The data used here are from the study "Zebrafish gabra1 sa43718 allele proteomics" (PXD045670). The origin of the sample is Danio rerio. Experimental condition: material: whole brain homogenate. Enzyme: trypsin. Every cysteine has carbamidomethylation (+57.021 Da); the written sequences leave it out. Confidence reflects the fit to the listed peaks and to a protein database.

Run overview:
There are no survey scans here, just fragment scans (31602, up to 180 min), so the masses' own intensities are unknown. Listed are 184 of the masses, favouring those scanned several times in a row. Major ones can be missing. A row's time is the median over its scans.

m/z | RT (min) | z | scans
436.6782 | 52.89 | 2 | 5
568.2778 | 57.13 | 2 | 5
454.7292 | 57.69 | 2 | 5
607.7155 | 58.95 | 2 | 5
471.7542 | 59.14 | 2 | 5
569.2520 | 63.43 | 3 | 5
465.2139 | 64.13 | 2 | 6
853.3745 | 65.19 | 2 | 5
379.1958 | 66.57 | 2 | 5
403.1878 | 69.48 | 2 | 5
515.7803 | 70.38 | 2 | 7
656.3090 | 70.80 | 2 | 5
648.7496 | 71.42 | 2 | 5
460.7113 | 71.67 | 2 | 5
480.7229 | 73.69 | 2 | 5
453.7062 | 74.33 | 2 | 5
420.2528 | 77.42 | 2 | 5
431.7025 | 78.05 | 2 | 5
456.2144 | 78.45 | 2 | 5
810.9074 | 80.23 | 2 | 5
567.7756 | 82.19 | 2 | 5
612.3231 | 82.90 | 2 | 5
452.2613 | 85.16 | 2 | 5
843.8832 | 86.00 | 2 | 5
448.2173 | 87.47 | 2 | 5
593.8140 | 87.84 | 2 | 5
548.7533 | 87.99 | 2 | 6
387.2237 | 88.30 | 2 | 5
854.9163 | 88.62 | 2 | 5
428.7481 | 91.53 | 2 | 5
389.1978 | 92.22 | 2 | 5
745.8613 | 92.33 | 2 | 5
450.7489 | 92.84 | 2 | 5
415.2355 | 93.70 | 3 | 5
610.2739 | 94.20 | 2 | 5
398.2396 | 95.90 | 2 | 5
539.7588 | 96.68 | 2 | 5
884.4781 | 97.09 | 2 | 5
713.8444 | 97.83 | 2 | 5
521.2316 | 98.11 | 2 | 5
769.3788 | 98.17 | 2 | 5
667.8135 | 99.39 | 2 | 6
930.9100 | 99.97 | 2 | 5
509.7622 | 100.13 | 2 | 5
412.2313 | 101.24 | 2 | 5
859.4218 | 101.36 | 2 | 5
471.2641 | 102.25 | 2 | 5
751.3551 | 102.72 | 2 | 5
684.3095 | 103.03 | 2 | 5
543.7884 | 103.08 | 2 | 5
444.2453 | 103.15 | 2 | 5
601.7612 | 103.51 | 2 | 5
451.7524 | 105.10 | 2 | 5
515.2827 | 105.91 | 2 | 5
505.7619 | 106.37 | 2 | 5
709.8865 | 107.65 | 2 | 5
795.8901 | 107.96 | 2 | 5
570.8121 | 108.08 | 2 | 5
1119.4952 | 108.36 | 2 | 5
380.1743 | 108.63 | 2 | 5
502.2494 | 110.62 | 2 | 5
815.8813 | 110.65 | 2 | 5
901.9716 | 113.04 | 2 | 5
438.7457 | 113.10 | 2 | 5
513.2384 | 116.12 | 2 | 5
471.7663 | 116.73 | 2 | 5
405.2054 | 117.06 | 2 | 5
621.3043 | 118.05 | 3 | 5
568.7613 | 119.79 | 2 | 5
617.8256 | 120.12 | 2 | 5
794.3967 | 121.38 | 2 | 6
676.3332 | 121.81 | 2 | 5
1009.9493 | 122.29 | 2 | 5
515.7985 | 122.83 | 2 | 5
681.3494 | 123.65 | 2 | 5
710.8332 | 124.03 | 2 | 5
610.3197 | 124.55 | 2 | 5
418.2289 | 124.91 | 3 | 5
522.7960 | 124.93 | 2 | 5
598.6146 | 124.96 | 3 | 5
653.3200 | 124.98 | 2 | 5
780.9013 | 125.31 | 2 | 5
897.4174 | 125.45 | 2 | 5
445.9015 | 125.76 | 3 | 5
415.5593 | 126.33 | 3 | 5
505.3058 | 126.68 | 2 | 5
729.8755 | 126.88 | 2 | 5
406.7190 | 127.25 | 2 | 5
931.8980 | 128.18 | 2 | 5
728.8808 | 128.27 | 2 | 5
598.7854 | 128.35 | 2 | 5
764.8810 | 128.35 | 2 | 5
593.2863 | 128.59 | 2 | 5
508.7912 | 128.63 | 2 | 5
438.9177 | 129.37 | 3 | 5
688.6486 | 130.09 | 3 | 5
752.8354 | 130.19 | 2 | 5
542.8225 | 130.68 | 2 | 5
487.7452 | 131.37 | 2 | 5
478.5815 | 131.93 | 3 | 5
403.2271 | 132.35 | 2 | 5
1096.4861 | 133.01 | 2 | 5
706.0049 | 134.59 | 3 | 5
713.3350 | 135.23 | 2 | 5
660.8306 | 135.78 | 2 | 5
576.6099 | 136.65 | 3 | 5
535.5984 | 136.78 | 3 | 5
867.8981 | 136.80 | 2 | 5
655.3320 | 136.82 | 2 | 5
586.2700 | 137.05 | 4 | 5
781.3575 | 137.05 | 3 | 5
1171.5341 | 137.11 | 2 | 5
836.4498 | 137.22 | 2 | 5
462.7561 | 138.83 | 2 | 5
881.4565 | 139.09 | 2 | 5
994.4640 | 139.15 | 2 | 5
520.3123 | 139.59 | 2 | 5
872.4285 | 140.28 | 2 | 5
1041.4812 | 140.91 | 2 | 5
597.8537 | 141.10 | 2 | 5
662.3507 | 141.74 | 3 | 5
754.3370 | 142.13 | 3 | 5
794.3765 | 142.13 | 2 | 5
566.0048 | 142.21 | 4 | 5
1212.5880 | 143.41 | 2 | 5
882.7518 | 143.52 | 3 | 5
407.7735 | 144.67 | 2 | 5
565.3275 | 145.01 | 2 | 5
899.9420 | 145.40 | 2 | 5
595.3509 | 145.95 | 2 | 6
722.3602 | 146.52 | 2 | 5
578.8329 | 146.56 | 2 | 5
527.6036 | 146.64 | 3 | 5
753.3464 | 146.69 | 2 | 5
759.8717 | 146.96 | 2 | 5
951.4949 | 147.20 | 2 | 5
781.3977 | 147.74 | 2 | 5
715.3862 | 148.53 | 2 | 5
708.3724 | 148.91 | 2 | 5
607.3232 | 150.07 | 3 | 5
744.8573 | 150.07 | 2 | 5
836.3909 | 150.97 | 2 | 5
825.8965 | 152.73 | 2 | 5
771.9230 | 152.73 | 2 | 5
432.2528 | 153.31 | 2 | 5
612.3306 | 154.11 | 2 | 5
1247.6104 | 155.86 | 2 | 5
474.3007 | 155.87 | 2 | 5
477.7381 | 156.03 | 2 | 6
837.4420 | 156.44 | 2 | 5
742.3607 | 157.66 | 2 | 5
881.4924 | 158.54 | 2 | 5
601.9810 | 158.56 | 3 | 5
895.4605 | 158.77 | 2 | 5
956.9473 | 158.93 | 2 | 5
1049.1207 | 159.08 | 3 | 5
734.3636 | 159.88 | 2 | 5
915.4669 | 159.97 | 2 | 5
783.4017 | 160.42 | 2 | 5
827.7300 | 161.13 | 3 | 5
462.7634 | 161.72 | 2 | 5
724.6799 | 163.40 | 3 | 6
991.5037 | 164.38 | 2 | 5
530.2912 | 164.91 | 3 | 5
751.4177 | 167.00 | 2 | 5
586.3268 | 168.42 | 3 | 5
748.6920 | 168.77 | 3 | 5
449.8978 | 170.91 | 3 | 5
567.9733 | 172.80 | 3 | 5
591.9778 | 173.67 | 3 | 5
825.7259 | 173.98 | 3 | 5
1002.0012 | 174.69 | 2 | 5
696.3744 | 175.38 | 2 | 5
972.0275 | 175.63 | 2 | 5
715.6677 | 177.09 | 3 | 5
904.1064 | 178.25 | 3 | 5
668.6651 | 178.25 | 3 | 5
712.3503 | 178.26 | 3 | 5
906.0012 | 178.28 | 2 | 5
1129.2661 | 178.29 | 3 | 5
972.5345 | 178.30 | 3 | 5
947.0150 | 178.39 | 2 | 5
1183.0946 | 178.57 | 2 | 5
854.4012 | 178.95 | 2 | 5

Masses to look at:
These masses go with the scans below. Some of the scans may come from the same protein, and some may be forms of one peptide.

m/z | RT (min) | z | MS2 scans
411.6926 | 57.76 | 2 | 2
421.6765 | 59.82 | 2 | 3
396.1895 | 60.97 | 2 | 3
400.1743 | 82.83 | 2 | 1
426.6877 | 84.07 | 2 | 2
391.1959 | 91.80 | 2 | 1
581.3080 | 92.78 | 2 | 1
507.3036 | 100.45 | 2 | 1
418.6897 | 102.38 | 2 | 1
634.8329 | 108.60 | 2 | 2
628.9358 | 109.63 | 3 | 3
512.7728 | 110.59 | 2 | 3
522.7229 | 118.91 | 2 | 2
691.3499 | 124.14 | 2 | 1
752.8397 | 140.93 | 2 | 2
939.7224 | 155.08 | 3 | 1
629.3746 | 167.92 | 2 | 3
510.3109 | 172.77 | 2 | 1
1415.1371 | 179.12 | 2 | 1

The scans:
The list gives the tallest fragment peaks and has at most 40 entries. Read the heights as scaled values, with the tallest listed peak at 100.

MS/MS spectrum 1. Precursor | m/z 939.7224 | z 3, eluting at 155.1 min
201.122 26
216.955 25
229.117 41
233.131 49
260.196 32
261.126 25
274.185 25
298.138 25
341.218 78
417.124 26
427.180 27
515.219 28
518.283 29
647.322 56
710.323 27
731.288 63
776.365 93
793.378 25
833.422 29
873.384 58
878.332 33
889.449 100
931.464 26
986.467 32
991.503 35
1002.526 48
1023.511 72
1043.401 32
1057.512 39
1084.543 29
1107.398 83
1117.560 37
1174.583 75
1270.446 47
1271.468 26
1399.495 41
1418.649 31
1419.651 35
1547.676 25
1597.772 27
Hits:
- DRENSEM(ox)NDYEDEGDLLEEEEIK (confidence 99%)
Source protein: Heterogeneous nuclear ribonucleoproteins C1/C2 isoform X2 (Hnrpc, A0A8M9PNP7)
Labelled peaks: 889.449: y7 | 776.365: y6 | 1107.398: b9 | 1174.583: y10 | 731.288: b6 | 647.322: y5 | 1002.526: y8 | 1270.446: b10 | 229.117: int. DL | 1399.495: b11 | 1117.560: y9 | 1419.651: y12 13C | 878.332: b7 | 260.196: y2 | 1043.401: b9-CH4SO | 1418.649: y12 | 518.283: y4 | 515.219: b4 | 201.122: int. DL-CO | 417.124: int. DEGD | 1547.676: y13

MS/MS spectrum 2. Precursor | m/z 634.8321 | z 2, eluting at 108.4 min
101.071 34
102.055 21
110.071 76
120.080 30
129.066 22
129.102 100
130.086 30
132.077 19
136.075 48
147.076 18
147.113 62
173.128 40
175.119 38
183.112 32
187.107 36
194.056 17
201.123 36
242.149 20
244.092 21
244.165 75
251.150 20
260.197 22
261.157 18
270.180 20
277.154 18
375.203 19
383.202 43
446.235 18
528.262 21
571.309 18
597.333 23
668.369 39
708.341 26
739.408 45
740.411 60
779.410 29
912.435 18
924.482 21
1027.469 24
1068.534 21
Hits:
- VTGVYELSLCK (confidence 70%)
Source protein: plus-end-directed kinesin ATPase (kif1b, A0AB32TD35), if the peptide is right
Labelled peaks: 129.102: y1-H2O | 147.113: y1 | 136.075: immonium Y | 173.128: a2 | 201.123: b2 | 183.112: b2-H2O | 130.086: y1-NH3 | 1068.534: y9 | 102.055: immonium E | 375.203: y6²⁺ | 912.435: y7

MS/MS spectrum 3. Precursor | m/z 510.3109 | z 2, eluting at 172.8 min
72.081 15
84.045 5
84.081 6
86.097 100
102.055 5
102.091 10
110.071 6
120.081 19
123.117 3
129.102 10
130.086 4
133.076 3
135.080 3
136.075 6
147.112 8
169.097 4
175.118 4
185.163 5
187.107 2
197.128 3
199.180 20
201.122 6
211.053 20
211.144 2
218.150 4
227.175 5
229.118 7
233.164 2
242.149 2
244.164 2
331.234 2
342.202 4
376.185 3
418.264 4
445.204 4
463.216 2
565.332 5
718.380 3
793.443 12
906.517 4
Hits:
- ILDLFSLAK (confidence 99%)
Source protein: Lysine-specific demethylase 5D (kdm5c, B0S6L0)
Labelled peaks: 86.097: immonium L/I | 199.180: a2 | 120.081: immonium F | 793.443: y7 | 129.102: y1-H2O | 147.112: y1 | 229.118: int. LD | 201.122: y2-NH3 | 84.081: immonium K-NH3 | 227.175: b2 | 565.332: y5 | 418.264: y4 | 342.202: b3 | 218.150: y2 | 130.086: y1-NH3 | 376.185: int. DLF | 331.234: y3 | 463.216: int. DLFS

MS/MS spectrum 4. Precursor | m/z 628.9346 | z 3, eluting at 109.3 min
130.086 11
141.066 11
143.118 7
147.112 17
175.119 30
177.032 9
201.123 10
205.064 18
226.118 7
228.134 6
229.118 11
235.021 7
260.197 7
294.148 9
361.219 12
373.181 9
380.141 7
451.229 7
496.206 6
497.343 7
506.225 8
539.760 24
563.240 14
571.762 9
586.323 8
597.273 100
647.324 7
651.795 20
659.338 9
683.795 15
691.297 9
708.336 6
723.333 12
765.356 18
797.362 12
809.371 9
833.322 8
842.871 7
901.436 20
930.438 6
Hits:
- M(ox)GSGGIGGQFDRPGDM(ox)DR (confidence 60%)
Source protein: Heterogeneous nuclear ribonucleoprotein M (hnrnpm, F1R2E0), if the peptide is right
Labelled peaks: 175.119: y1 | 651.795: y12-CH4SO²⁺ | 765.356: y15-CH4SO²⁺ | 205.064: b2 | 683.795: y12²⁺ | 797.362: y15²⁺ | 141.066: b2-CH4SO | 373.181: y3-CH4SO

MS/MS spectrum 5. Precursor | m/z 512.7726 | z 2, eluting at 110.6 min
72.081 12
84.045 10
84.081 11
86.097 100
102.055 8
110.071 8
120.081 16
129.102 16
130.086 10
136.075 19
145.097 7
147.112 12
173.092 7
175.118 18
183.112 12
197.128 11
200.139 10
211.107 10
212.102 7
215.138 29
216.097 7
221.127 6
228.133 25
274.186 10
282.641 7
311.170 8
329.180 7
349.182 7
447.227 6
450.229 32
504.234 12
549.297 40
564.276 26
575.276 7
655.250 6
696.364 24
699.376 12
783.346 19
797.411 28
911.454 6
Hits:
- LNTFVTSSR (confidence 99%)
Source protein: Ribosomal protein L26 (rpl26, Q7SXA1)
Labelled peaks: 86.097: immonium L/I | 549.297: y5 | 450.229: y4 | 797.411: y7 | 228.133: b2 | 696.364: y6 | 175.118: y1 | 120.081: immonium F | 72.081: immonium V | 211.107: b2-NH3 | 200.139: a2 | 311.170: b3-H2O | 216.097: int. NT | 349.182: y3 | 329.180: b3 | 447.227: y8-H2O²⁺ | 911.454: y8

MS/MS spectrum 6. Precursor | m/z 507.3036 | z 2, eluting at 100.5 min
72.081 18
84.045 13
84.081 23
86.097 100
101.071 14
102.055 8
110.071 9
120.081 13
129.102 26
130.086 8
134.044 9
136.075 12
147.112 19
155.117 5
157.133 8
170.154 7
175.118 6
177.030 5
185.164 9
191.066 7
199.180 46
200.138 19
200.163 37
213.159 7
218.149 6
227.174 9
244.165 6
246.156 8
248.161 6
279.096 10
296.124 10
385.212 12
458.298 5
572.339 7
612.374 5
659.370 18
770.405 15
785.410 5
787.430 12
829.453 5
Hits:
- IIQSGGPLTK (confidence 99%)
Source protein: Isocitrate dehydrogenase [NAD] subunit, mitochondrial (idh3g, F1QZA4)
Labelled peaks: 86.097: immonium L/I | 199.180: a2 | 129.102: y1-H2O | 84.081: immonium K-NH3 | 147.112: y1 | 659.370: y7 | 770.405: y8-NH3 | 101.071: immonium Q | 84.045: immonium Q-NH3 | 787.430: y8 | 385.212: y8-H2O²⁺ | 227.174: b2 | 130.086: y1-NH3 | 572.339: y6 | 248.161: y2 | 458.298: y4

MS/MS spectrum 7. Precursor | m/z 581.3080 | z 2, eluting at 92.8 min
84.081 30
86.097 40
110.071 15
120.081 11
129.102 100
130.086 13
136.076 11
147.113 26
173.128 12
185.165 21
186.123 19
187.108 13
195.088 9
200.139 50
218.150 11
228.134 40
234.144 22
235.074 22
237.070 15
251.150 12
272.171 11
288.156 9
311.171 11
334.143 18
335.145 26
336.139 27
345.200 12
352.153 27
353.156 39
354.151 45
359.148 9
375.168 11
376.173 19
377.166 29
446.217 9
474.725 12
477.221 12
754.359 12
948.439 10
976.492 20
Hits:
- GKGEGDLSALSK (confidence 90%)
Source protein: Protein CWC15 homolog (cwc15, Q6IQU4)
Labelled peaks: 129.102: y1-H2O | 86.097: immonium L/I | 84.081: immonium K-NH3 | 147.113: y1 | 234.144: y2 | 976.492: y10 | 186.123: b2 | 130.086: y1-NH3

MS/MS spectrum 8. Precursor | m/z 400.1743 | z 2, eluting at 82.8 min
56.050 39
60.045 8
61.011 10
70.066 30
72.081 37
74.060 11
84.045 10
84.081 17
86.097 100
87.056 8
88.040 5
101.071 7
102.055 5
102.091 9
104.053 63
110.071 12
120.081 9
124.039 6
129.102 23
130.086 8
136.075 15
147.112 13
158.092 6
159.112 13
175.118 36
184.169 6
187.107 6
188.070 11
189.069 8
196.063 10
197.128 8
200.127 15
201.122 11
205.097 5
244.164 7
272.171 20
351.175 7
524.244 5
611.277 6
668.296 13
Hits:
- MGSSFDR (confidence 99%)
Source protein: Heterogeneous nuclear ribonucleoprotein M (hnrnpm, F1R2E0)
Labelled peaks: 104.053: immonium M | 175.118: y1 | 668.296: y6 | 120.081: immonium F | 60.045: immonium S | 189.069: b2 | 611.277: y5 | 158.092: y1-NH3 | 88.040: immonium D | 524.244: y4

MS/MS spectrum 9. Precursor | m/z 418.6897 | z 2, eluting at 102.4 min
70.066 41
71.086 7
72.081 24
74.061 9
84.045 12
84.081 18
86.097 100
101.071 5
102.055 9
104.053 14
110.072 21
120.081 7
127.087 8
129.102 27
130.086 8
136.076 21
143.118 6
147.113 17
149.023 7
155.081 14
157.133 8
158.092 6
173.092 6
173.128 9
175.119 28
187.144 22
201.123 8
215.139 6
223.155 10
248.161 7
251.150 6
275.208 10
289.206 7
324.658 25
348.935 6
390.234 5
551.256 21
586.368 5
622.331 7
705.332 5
Hits:
- MGPGGFDR (confidence 98%)
Source protein: Heterogeneous nuclear ribonucleoprotein M (hnrnpm, F1R2E0)
Labelled peaks: 70.066: immonium P | 175.119: y1 | 324.658: y6²⁺ | 551.256: y5 | 104.053: immonium M | 120.081: immonium F | 158.092: y1-NH3 | 705.332: y7

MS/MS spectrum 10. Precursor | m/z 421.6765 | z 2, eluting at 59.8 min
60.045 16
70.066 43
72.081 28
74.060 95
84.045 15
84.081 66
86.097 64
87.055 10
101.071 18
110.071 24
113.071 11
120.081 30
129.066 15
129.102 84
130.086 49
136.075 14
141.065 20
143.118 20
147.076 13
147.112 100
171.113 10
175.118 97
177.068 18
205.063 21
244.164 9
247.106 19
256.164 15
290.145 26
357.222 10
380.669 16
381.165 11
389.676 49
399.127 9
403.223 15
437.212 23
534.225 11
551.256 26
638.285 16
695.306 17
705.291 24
Hits:
- M(ox)GSNFDR (confidence 99%)
Source protein: Heterogeneous nuclear ribonucleoprotein M (hnrnpm, F1R2E0)
Labelled peaks: 175.118: y1 | 389.676: prec-CH4SO²⁺ | 120.081: immonium F | 290.145: y2 | 551.256: y4 | 437.212: y3 | 205.063: b2 | 141.065: b2-CH4SO | 177.068: a2 | 695.306: y6 | 60.045: immonium S | 638.285: y5 | 534.225: y4-NH3 | 87.055: immonium N

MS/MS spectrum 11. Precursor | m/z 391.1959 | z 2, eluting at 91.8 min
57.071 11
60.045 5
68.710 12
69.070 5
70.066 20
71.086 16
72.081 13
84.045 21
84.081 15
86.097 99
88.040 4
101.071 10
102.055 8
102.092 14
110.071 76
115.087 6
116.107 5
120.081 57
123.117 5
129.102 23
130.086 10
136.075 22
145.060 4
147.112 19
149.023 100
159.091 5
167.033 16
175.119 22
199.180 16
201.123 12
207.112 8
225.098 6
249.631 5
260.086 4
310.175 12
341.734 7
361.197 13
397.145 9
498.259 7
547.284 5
Hits:
- FSSGLDR (confidence 80%)
Source protein: Heterogeneous nuclear ribonucleoprotein M (hnrnpm, F1R2E0), if the peptide is right
Labelled peaks: 86.097: immonium L/I | 120.081: immonium F | 175.119: y1 | 207.112: a2 | 547.284: y5 | 60.045: immonium S | 88.040: immonium D

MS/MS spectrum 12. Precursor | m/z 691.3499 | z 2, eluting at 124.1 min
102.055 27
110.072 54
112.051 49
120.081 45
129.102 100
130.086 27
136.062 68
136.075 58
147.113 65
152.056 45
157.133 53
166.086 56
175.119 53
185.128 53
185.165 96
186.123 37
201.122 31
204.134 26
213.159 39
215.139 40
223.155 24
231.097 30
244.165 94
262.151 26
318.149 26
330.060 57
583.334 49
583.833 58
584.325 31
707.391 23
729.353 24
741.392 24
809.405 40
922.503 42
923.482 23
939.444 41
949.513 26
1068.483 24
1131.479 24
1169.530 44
Hits:
- IVTEEGGFESVSK (confidence 90%)
Source protein: Lysine-specific demethylase 5D (kdm5c, B0S6L0)
Labelled peaks: 129.102: y1-H2O | 185.165: a2 | 147.113: y1 | 120.081: immonium F | 1169.530: y11 | 939.444: y9 | 213.159: b2 | 130.086: y1-NH3 | 102.055: immonium E | 1068.483: y10

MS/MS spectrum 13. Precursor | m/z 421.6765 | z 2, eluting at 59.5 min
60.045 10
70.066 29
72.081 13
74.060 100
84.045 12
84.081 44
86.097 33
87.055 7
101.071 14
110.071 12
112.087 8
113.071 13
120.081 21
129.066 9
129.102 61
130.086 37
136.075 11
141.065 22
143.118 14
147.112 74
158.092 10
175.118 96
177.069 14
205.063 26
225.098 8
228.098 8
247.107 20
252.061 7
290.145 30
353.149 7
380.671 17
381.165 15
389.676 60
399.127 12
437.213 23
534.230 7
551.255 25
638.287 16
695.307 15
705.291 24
Same precursor as scan 10 and at about the same time. Shared peaks include that scan's b2, y1, y2, y3, y4, y5 and y6.
Hits:
- M(ox)GSNFDR (confidence 99%)
Source protein: Heterogeneous nuclear ribonucleoprotein M (hnrnpm, F1R2E0)
Labelled peaks: 175.118: y1 | 389.676: prec-CH4SO²⁺ | 290.145: y2 | 205.063: b2 | 551.255: y4 | 437.213: y3 | 141.065: b2-CH4SO | 120.081: immonium F | 638.287: y5 | 695.307: y6 | 177.069: a2 | 60.045: immonium S | 158.092: y1-NH3 | 228.098: b3-CH4SO | 112.087: immonium R-NH3 | 87.055: immonium N | 534.230: y4-NH3

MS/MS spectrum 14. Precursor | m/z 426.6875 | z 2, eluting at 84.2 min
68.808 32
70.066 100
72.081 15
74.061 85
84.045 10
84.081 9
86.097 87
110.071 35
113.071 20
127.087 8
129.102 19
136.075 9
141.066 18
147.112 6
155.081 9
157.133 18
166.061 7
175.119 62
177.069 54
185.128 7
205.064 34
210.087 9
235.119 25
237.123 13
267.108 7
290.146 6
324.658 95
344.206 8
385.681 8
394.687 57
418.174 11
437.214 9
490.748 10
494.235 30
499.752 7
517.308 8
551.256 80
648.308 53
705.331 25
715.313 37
Against scan 9, the neutral mass is about 16.00 Da heavier. Shared peaks include scan 9's y1, y5, y6²⁺ and y7.
Hits:
- M(ox)GPGGFDR (confidence 99%)
Source protein: Heterogeneous nuclear ribonucleoprotein M (hnrnpm, F1R2E0)
Labelled peaks: 70.066: immonium P | 324.658: y6²⁺ | 551.256: y5 | 175.119: y1 | 394.687: prec-CH4SO²⁺ | 177.069: a2 | 648.308: y6 | 205.064: b2 | 494.235: y4 | 705.331: y7 | 141.066: b2-CH4SO | 418.174: prec-NH3²⁺ | 155.081: int. GP | 437.214: y3 | 127.087: int. GP-CO | 290.146: y2

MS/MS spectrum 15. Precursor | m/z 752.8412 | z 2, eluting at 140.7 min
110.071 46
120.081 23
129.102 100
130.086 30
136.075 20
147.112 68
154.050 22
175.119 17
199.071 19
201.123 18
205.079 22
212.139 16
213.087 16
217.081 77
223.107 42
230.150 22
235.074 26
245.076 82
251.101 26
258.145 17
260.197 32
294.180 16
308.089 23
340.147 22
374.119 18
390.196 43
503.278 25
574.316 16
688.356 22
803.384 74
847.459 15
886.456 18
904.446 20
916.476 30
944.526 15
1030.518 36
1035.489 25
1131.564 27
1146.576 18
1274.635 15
Hits:
- DEETNLDNALNEK (confidence 99%)
Source protein: Monocarboxylate transporter 1b isoform X1 (slc16a1b, A0AC58G6H7)
Labelled peaks: 129.102: y1-H2O | 245.076: b2 | 217.081: a2 | 803.384: y7 | 147.112: y1 | 390.196: y3 | 1030.518: y9 | 916.476: y8 | 130.086: y1-NH3 | 1131.564: y10 | 503.278: y4 | 688.356: y6 | 374.119: b3 | 258.145: y2-H2O | 574.316: y5

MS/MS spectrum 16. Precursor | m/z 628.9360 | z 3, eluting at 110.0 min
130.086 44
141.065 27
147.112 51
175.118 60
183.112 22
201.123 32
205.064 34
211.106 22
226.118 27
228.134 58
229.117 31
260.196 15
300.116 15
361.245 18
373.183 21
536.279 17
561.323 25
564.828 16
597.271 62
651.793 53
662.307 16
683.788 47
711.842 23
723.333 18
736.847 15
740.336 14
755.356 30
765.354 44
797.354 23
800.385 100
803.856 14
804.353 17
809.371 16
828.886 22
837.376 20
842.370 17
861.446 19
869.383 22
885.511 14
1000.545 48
Hits:
- M(ox)GSGGIGGQFDRPGDM(ox)DR (confidence 90%)
Source protein: Heterogeneous nuclear ribonucleoprotein M (hnrnpm, F1R2E0)
Labelled peaks: 175.118: y1 | 651.793: y12-CH4SO²⁺ | 683.788: y12²⁺ | 765.354: y15-CH4SO²⁺ | 205.064: b2 | 141.065: b2-CH4SO | 797.354: y15²⁺ | 869.383: y17²⁺ | 373.183: y3-CH4SO | 740.336: y13²⁺

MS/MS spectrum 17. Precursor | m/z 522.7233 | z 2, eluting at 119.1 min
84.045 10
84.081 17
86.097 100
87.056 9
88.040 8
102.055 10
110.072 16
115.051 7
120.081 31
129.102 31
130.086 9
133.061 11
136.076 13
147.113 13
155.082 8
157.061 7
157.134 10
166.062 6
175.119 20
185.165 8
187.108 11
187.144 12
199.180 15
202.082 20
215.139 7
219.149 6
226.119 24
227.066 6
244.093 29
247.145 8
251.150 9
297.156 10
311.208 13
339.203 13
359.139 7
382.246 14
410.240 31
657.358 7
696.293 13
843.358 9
Hits:
- SNFGDSFDR (confidence 90%)
Source protein: Heterogeneous nuclear ribonucleoprotein M (hnrnpm, F1R2E0)
Labelled peaks: 120.081: immonium F | 175.119: y1 | 202.082: b2 | 696.293: y6 | 843.358: y7 | 87.056: immonium N | 88.040: immonium D

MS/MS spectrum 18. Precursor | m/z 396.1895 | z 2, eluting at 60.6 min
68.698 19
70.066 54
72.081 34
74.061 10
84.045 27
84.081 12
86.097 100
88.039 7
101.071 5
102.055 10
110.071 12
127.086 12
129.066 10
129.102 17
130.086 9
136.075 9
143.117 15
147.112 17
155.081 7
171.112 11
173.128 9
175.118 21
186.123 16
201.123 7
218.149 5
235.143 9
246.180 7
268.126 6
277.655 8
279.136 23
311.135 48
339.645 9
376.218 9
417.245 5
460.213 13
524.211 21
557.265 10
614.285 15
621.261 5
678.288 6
Hits:
- LGPSM(ox)DR (confidence 99%)
Source protein: Heterogeneous nuclear ribonucleoprotein M (hnrnpm, F1R2E0)
Labelled peaks: 86.097: immonium L/I | 70.066: immonium P | 311.135: y5²⁺ | 279.136: y5-CH4SO²⁺ | 524.211: y4 | 175.118: y1 | 143.117: a2 | 614.285: y6-CH4SO | 460.213: y4-CH4SO | 127.086: int. GP-CO | 171.112: b2 | 557.265: y5-CH4SO | 339.645: y6²⁺ | 88.039: immonium D | 155.081: int. GP | 678.288: y6 | 621.261: y5

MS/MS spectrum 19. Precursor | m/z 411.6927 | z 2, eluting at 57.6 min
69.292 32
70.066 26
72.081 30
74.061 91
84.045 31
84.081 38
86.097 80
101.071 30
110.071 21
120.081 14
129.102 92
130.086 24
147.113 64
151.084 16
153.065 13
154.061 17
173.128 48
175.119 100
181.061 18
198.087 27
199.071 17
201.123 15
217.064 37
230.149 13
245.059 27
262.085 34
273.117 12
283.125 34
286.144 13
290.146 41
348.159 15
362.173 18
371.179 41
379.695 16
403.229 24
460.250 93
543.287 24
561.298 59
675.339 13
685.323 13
Hits:
- M(ox)NTGLDR (confidence 99%)
Source protein: Heterogeneous nuclear ribonucleoprotein M (hnrnpm, F1R2E0)
Labelled peaks: 175.119: y1 | 460.250: y4 | 74.061: immonium T | 86.097: immonium L/I | 561.298: y5 | 290.146: y2 | 262.085: b2 | 245.059: b2-NH3 | 198.087: b2-CH4SO | 403.229: y3 | 543.287: y5-H2O | 379.695: prec-CH4SO²⁺ | 675.339: y6 | 273.117: y2-NH3

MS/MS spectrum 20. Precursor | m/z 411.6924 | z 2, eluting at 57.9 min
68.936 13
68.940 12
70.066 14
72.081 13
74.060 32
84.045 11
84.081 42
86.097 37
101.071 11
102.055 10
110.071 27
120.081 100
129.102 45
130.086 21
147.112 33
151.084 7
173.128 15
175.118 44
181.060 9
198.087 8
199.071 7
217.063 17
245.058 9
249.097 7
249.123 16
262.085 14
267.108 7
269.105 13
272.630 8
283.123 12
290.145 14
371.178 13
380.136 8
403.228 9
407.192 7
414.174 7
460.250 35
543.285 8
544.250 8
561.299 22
Same precursor as scan 19 and at about the same time. Recurring here: that scan's b2, y1, y2, y3, y4 and y5.
Hits:
- M(ox)NTGLDR (confidence 99%)
Source protein: Heterogeneous nuclear ribonucleoprotein M (hnrnpm, F1R2E0)
Labelled peaks: 175.118: y1 | 86.097: immonium L/I | 460.250: y4 | 74.060: immonium T | 561.299: y5 | 290.145: y2 | 262.085: b2 | 403.228: y3 | 245.058: b2-NH3 | 198.087: b2-CH4SO | 543.285: y5-H2O

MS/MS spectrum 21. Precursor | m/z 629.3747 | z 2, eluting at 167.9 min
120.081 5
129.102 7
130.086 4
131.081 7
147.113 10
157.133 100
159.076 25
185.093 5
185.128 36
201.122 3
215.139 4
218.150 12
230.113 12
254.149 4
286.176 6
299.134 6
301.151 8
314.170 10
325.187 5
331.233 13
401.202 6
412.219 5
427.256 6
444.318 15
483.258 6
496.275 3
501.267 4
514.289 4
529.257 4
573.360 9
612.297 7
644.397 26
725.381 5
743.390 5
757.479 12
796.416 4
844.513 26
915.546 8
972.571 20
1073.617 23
Hits:
- AITGASLAEILAK (confidence 99%)
Source protein: Large ribosomal subunit protein eL24 (rpl24, Q8JGR4)
Labelled peaks: 157.133: a2 | 185.128: b2 | 644.397: y6 | 844.513: y8 | 159.076: int. TG | 1073.617: y11 | 972.571: y10 | 444.318: y4 | 331.233: y3 | 757.479: y7 | 230.113: int. TGA | 218.150: y2 | 314.170: int. LAE | 147.113: y1 | 573.360: y5 | 915.546: y9 | 129.102: y1-H2O | 131.081: int. TG-CO | 401.202: int. SLAE | 286.176: b3 | 483.258: b6-H2O | 427.256: int. LAEI | 325.187: b4-H2O | 215.139: int. IT | 130.086: y1-NH3 | 501.267: b6 | 796.416: b9-H2O | 201.122: y2-NH3

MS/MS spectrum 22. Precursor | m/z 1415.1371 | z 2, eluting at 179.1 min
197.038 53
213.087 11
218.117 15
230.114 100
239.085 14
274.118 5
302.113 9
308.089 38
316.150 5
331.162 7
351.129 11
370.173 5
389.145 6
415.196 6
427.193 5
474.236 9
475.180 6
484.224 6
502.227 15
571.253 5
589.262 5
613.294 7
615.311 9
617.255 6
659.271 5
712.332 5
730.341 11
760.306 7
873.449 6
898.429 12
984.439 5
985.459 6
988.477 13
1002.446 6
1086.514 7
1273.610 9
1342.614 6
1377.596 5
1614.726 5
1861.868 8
Hits:
- DWLSSGHMYGLSFLEENYSHQNSK (confidence 60%)
Source protein: PHD finger protein 20b isoform X1 (phf20b, A0AC58IJK2), if the peptide is right
Labelled peaks: 502.227: b4 | 302.113: b2 | 474.236: a4 | 613.294: y5 | 331.162: y3-NH3 | 415.196: b3 | 484.224: b4-H2O | 571.253: b5-H2O | 589.262: b5 | 274.118: a2

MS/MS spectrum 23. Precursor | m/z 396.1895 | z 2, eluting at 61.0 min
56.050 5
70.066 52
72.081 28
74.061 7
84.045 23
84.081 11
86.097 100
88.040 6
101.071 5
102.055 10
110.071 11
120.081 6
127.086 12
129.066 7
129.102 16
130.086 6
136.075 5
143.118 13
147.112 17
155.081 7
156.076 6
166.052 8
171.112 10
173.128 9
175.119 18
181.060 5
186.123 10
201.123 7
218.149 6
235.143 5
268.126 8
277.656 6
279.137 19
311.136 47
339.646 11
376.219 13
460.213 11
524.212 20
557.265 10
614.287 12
The same precursor as scan 18 and at about the same time. Shared peaks include scan 18's b2, y1, y4, y5²⁺ and y6²⁺.
Hits:
- LGPSM(ox)DR (confidence 99%)
Source protein: Heterogeneous nuclear ribonucleoprotein M (hnrnpm, F1R2E0)
Labelled peaks: 86.097: immonium L/I | 70.066: immonium P | 311.136: y5²⁺ | 524.212: y4 | 279.137: y5-CH4SO²⁺ | 175.119: y1 | 143.118: a2 | 614.287: y6-CH4SO | 127.086: int. GP-CO | 339.646: y6²⁺ | 460.213: y4-CH4SO | 171.112: b2 | 557.265: y5-CH4SO | 155.081: int. GP | 88.040: immonium D

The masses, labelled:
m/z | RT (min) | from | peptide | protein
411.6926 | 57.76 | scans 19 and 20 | M(ox)NTGLDR | hnrnpm
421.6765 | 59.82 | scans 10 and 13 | M(ox)GSNFDR | hnrnpm
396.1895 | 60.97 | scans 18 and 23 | LGPSM(ox)DR | hnrnpm
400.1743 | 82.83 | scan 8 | MGSSFDR | hnrnpm
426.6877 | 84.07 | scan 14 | M(ox)GPGGFDR | hnrnpm
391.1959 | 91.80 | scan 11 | FSSGLDR (uncertain) | hnrnpm, if the peptide is right
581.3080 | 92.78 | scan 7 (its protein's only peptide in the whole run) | GKGEGDLSALSK | cwc15 (rests on one peptide)
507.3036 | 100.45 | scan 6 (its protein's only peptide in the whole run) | IIQSGGPLTK | idh3g (rests on one peptide)
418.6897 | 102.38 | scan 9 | MGPGGFDR | hnrnpm
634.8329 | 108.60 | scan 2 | VTGVYELSLCK (uncertain) | kif1b, if the peptide is right
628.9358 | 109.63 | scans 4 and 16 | M(ox)GSGGIGGQFDRPGDM(ox)DR | hnrnpm
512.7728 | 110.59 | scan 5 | LNTFVTSSR | rpl26
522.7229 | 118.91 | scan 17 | SNFGDSFDR | hnrnpm
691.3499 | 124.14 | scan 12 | IVTEEGGFESVSK | kdm5c
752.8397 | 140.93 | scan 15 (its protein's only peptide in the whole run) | DEETNLDNALNEK | slc16a1b (rests on one peptide)
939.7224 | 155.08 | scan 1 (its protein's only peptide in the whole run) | DRENSEM(ox)NDYEDEGDLLEEEEIK | Hnrpc (rests on one peptide)
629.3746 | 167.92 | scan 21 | AITGASLAEILAK | rpl24
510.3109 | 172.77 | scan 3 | ILDLFSLAK | kdm5c
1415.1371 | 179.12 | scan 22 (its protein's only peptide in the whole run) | DWLSSGHMYGLSFLEENYSHQNSK (uncertain) | phf20b, if the peptide is right (rests on one peptide)

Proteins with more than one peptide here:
- Scans 3 and 12: 2 peptides of Lysine-specific demethylase 5D (kdm5c, B0S6L0). These scans cover residues 109-130 of its 1578 residues.
- Scans 8, 9, 10, 13, 14, 16, 17, 18, 19, 20 and 23: 7 peptides of Heterogeneous nuclear ribonucleoprotein M (hnrnpm, F1R2E0). These scans cover residues 429-437, 492-498, 506-512, 527-534, 558-571 and 594-611 of its 715 residues. Scans 4 and 11 may belong here too.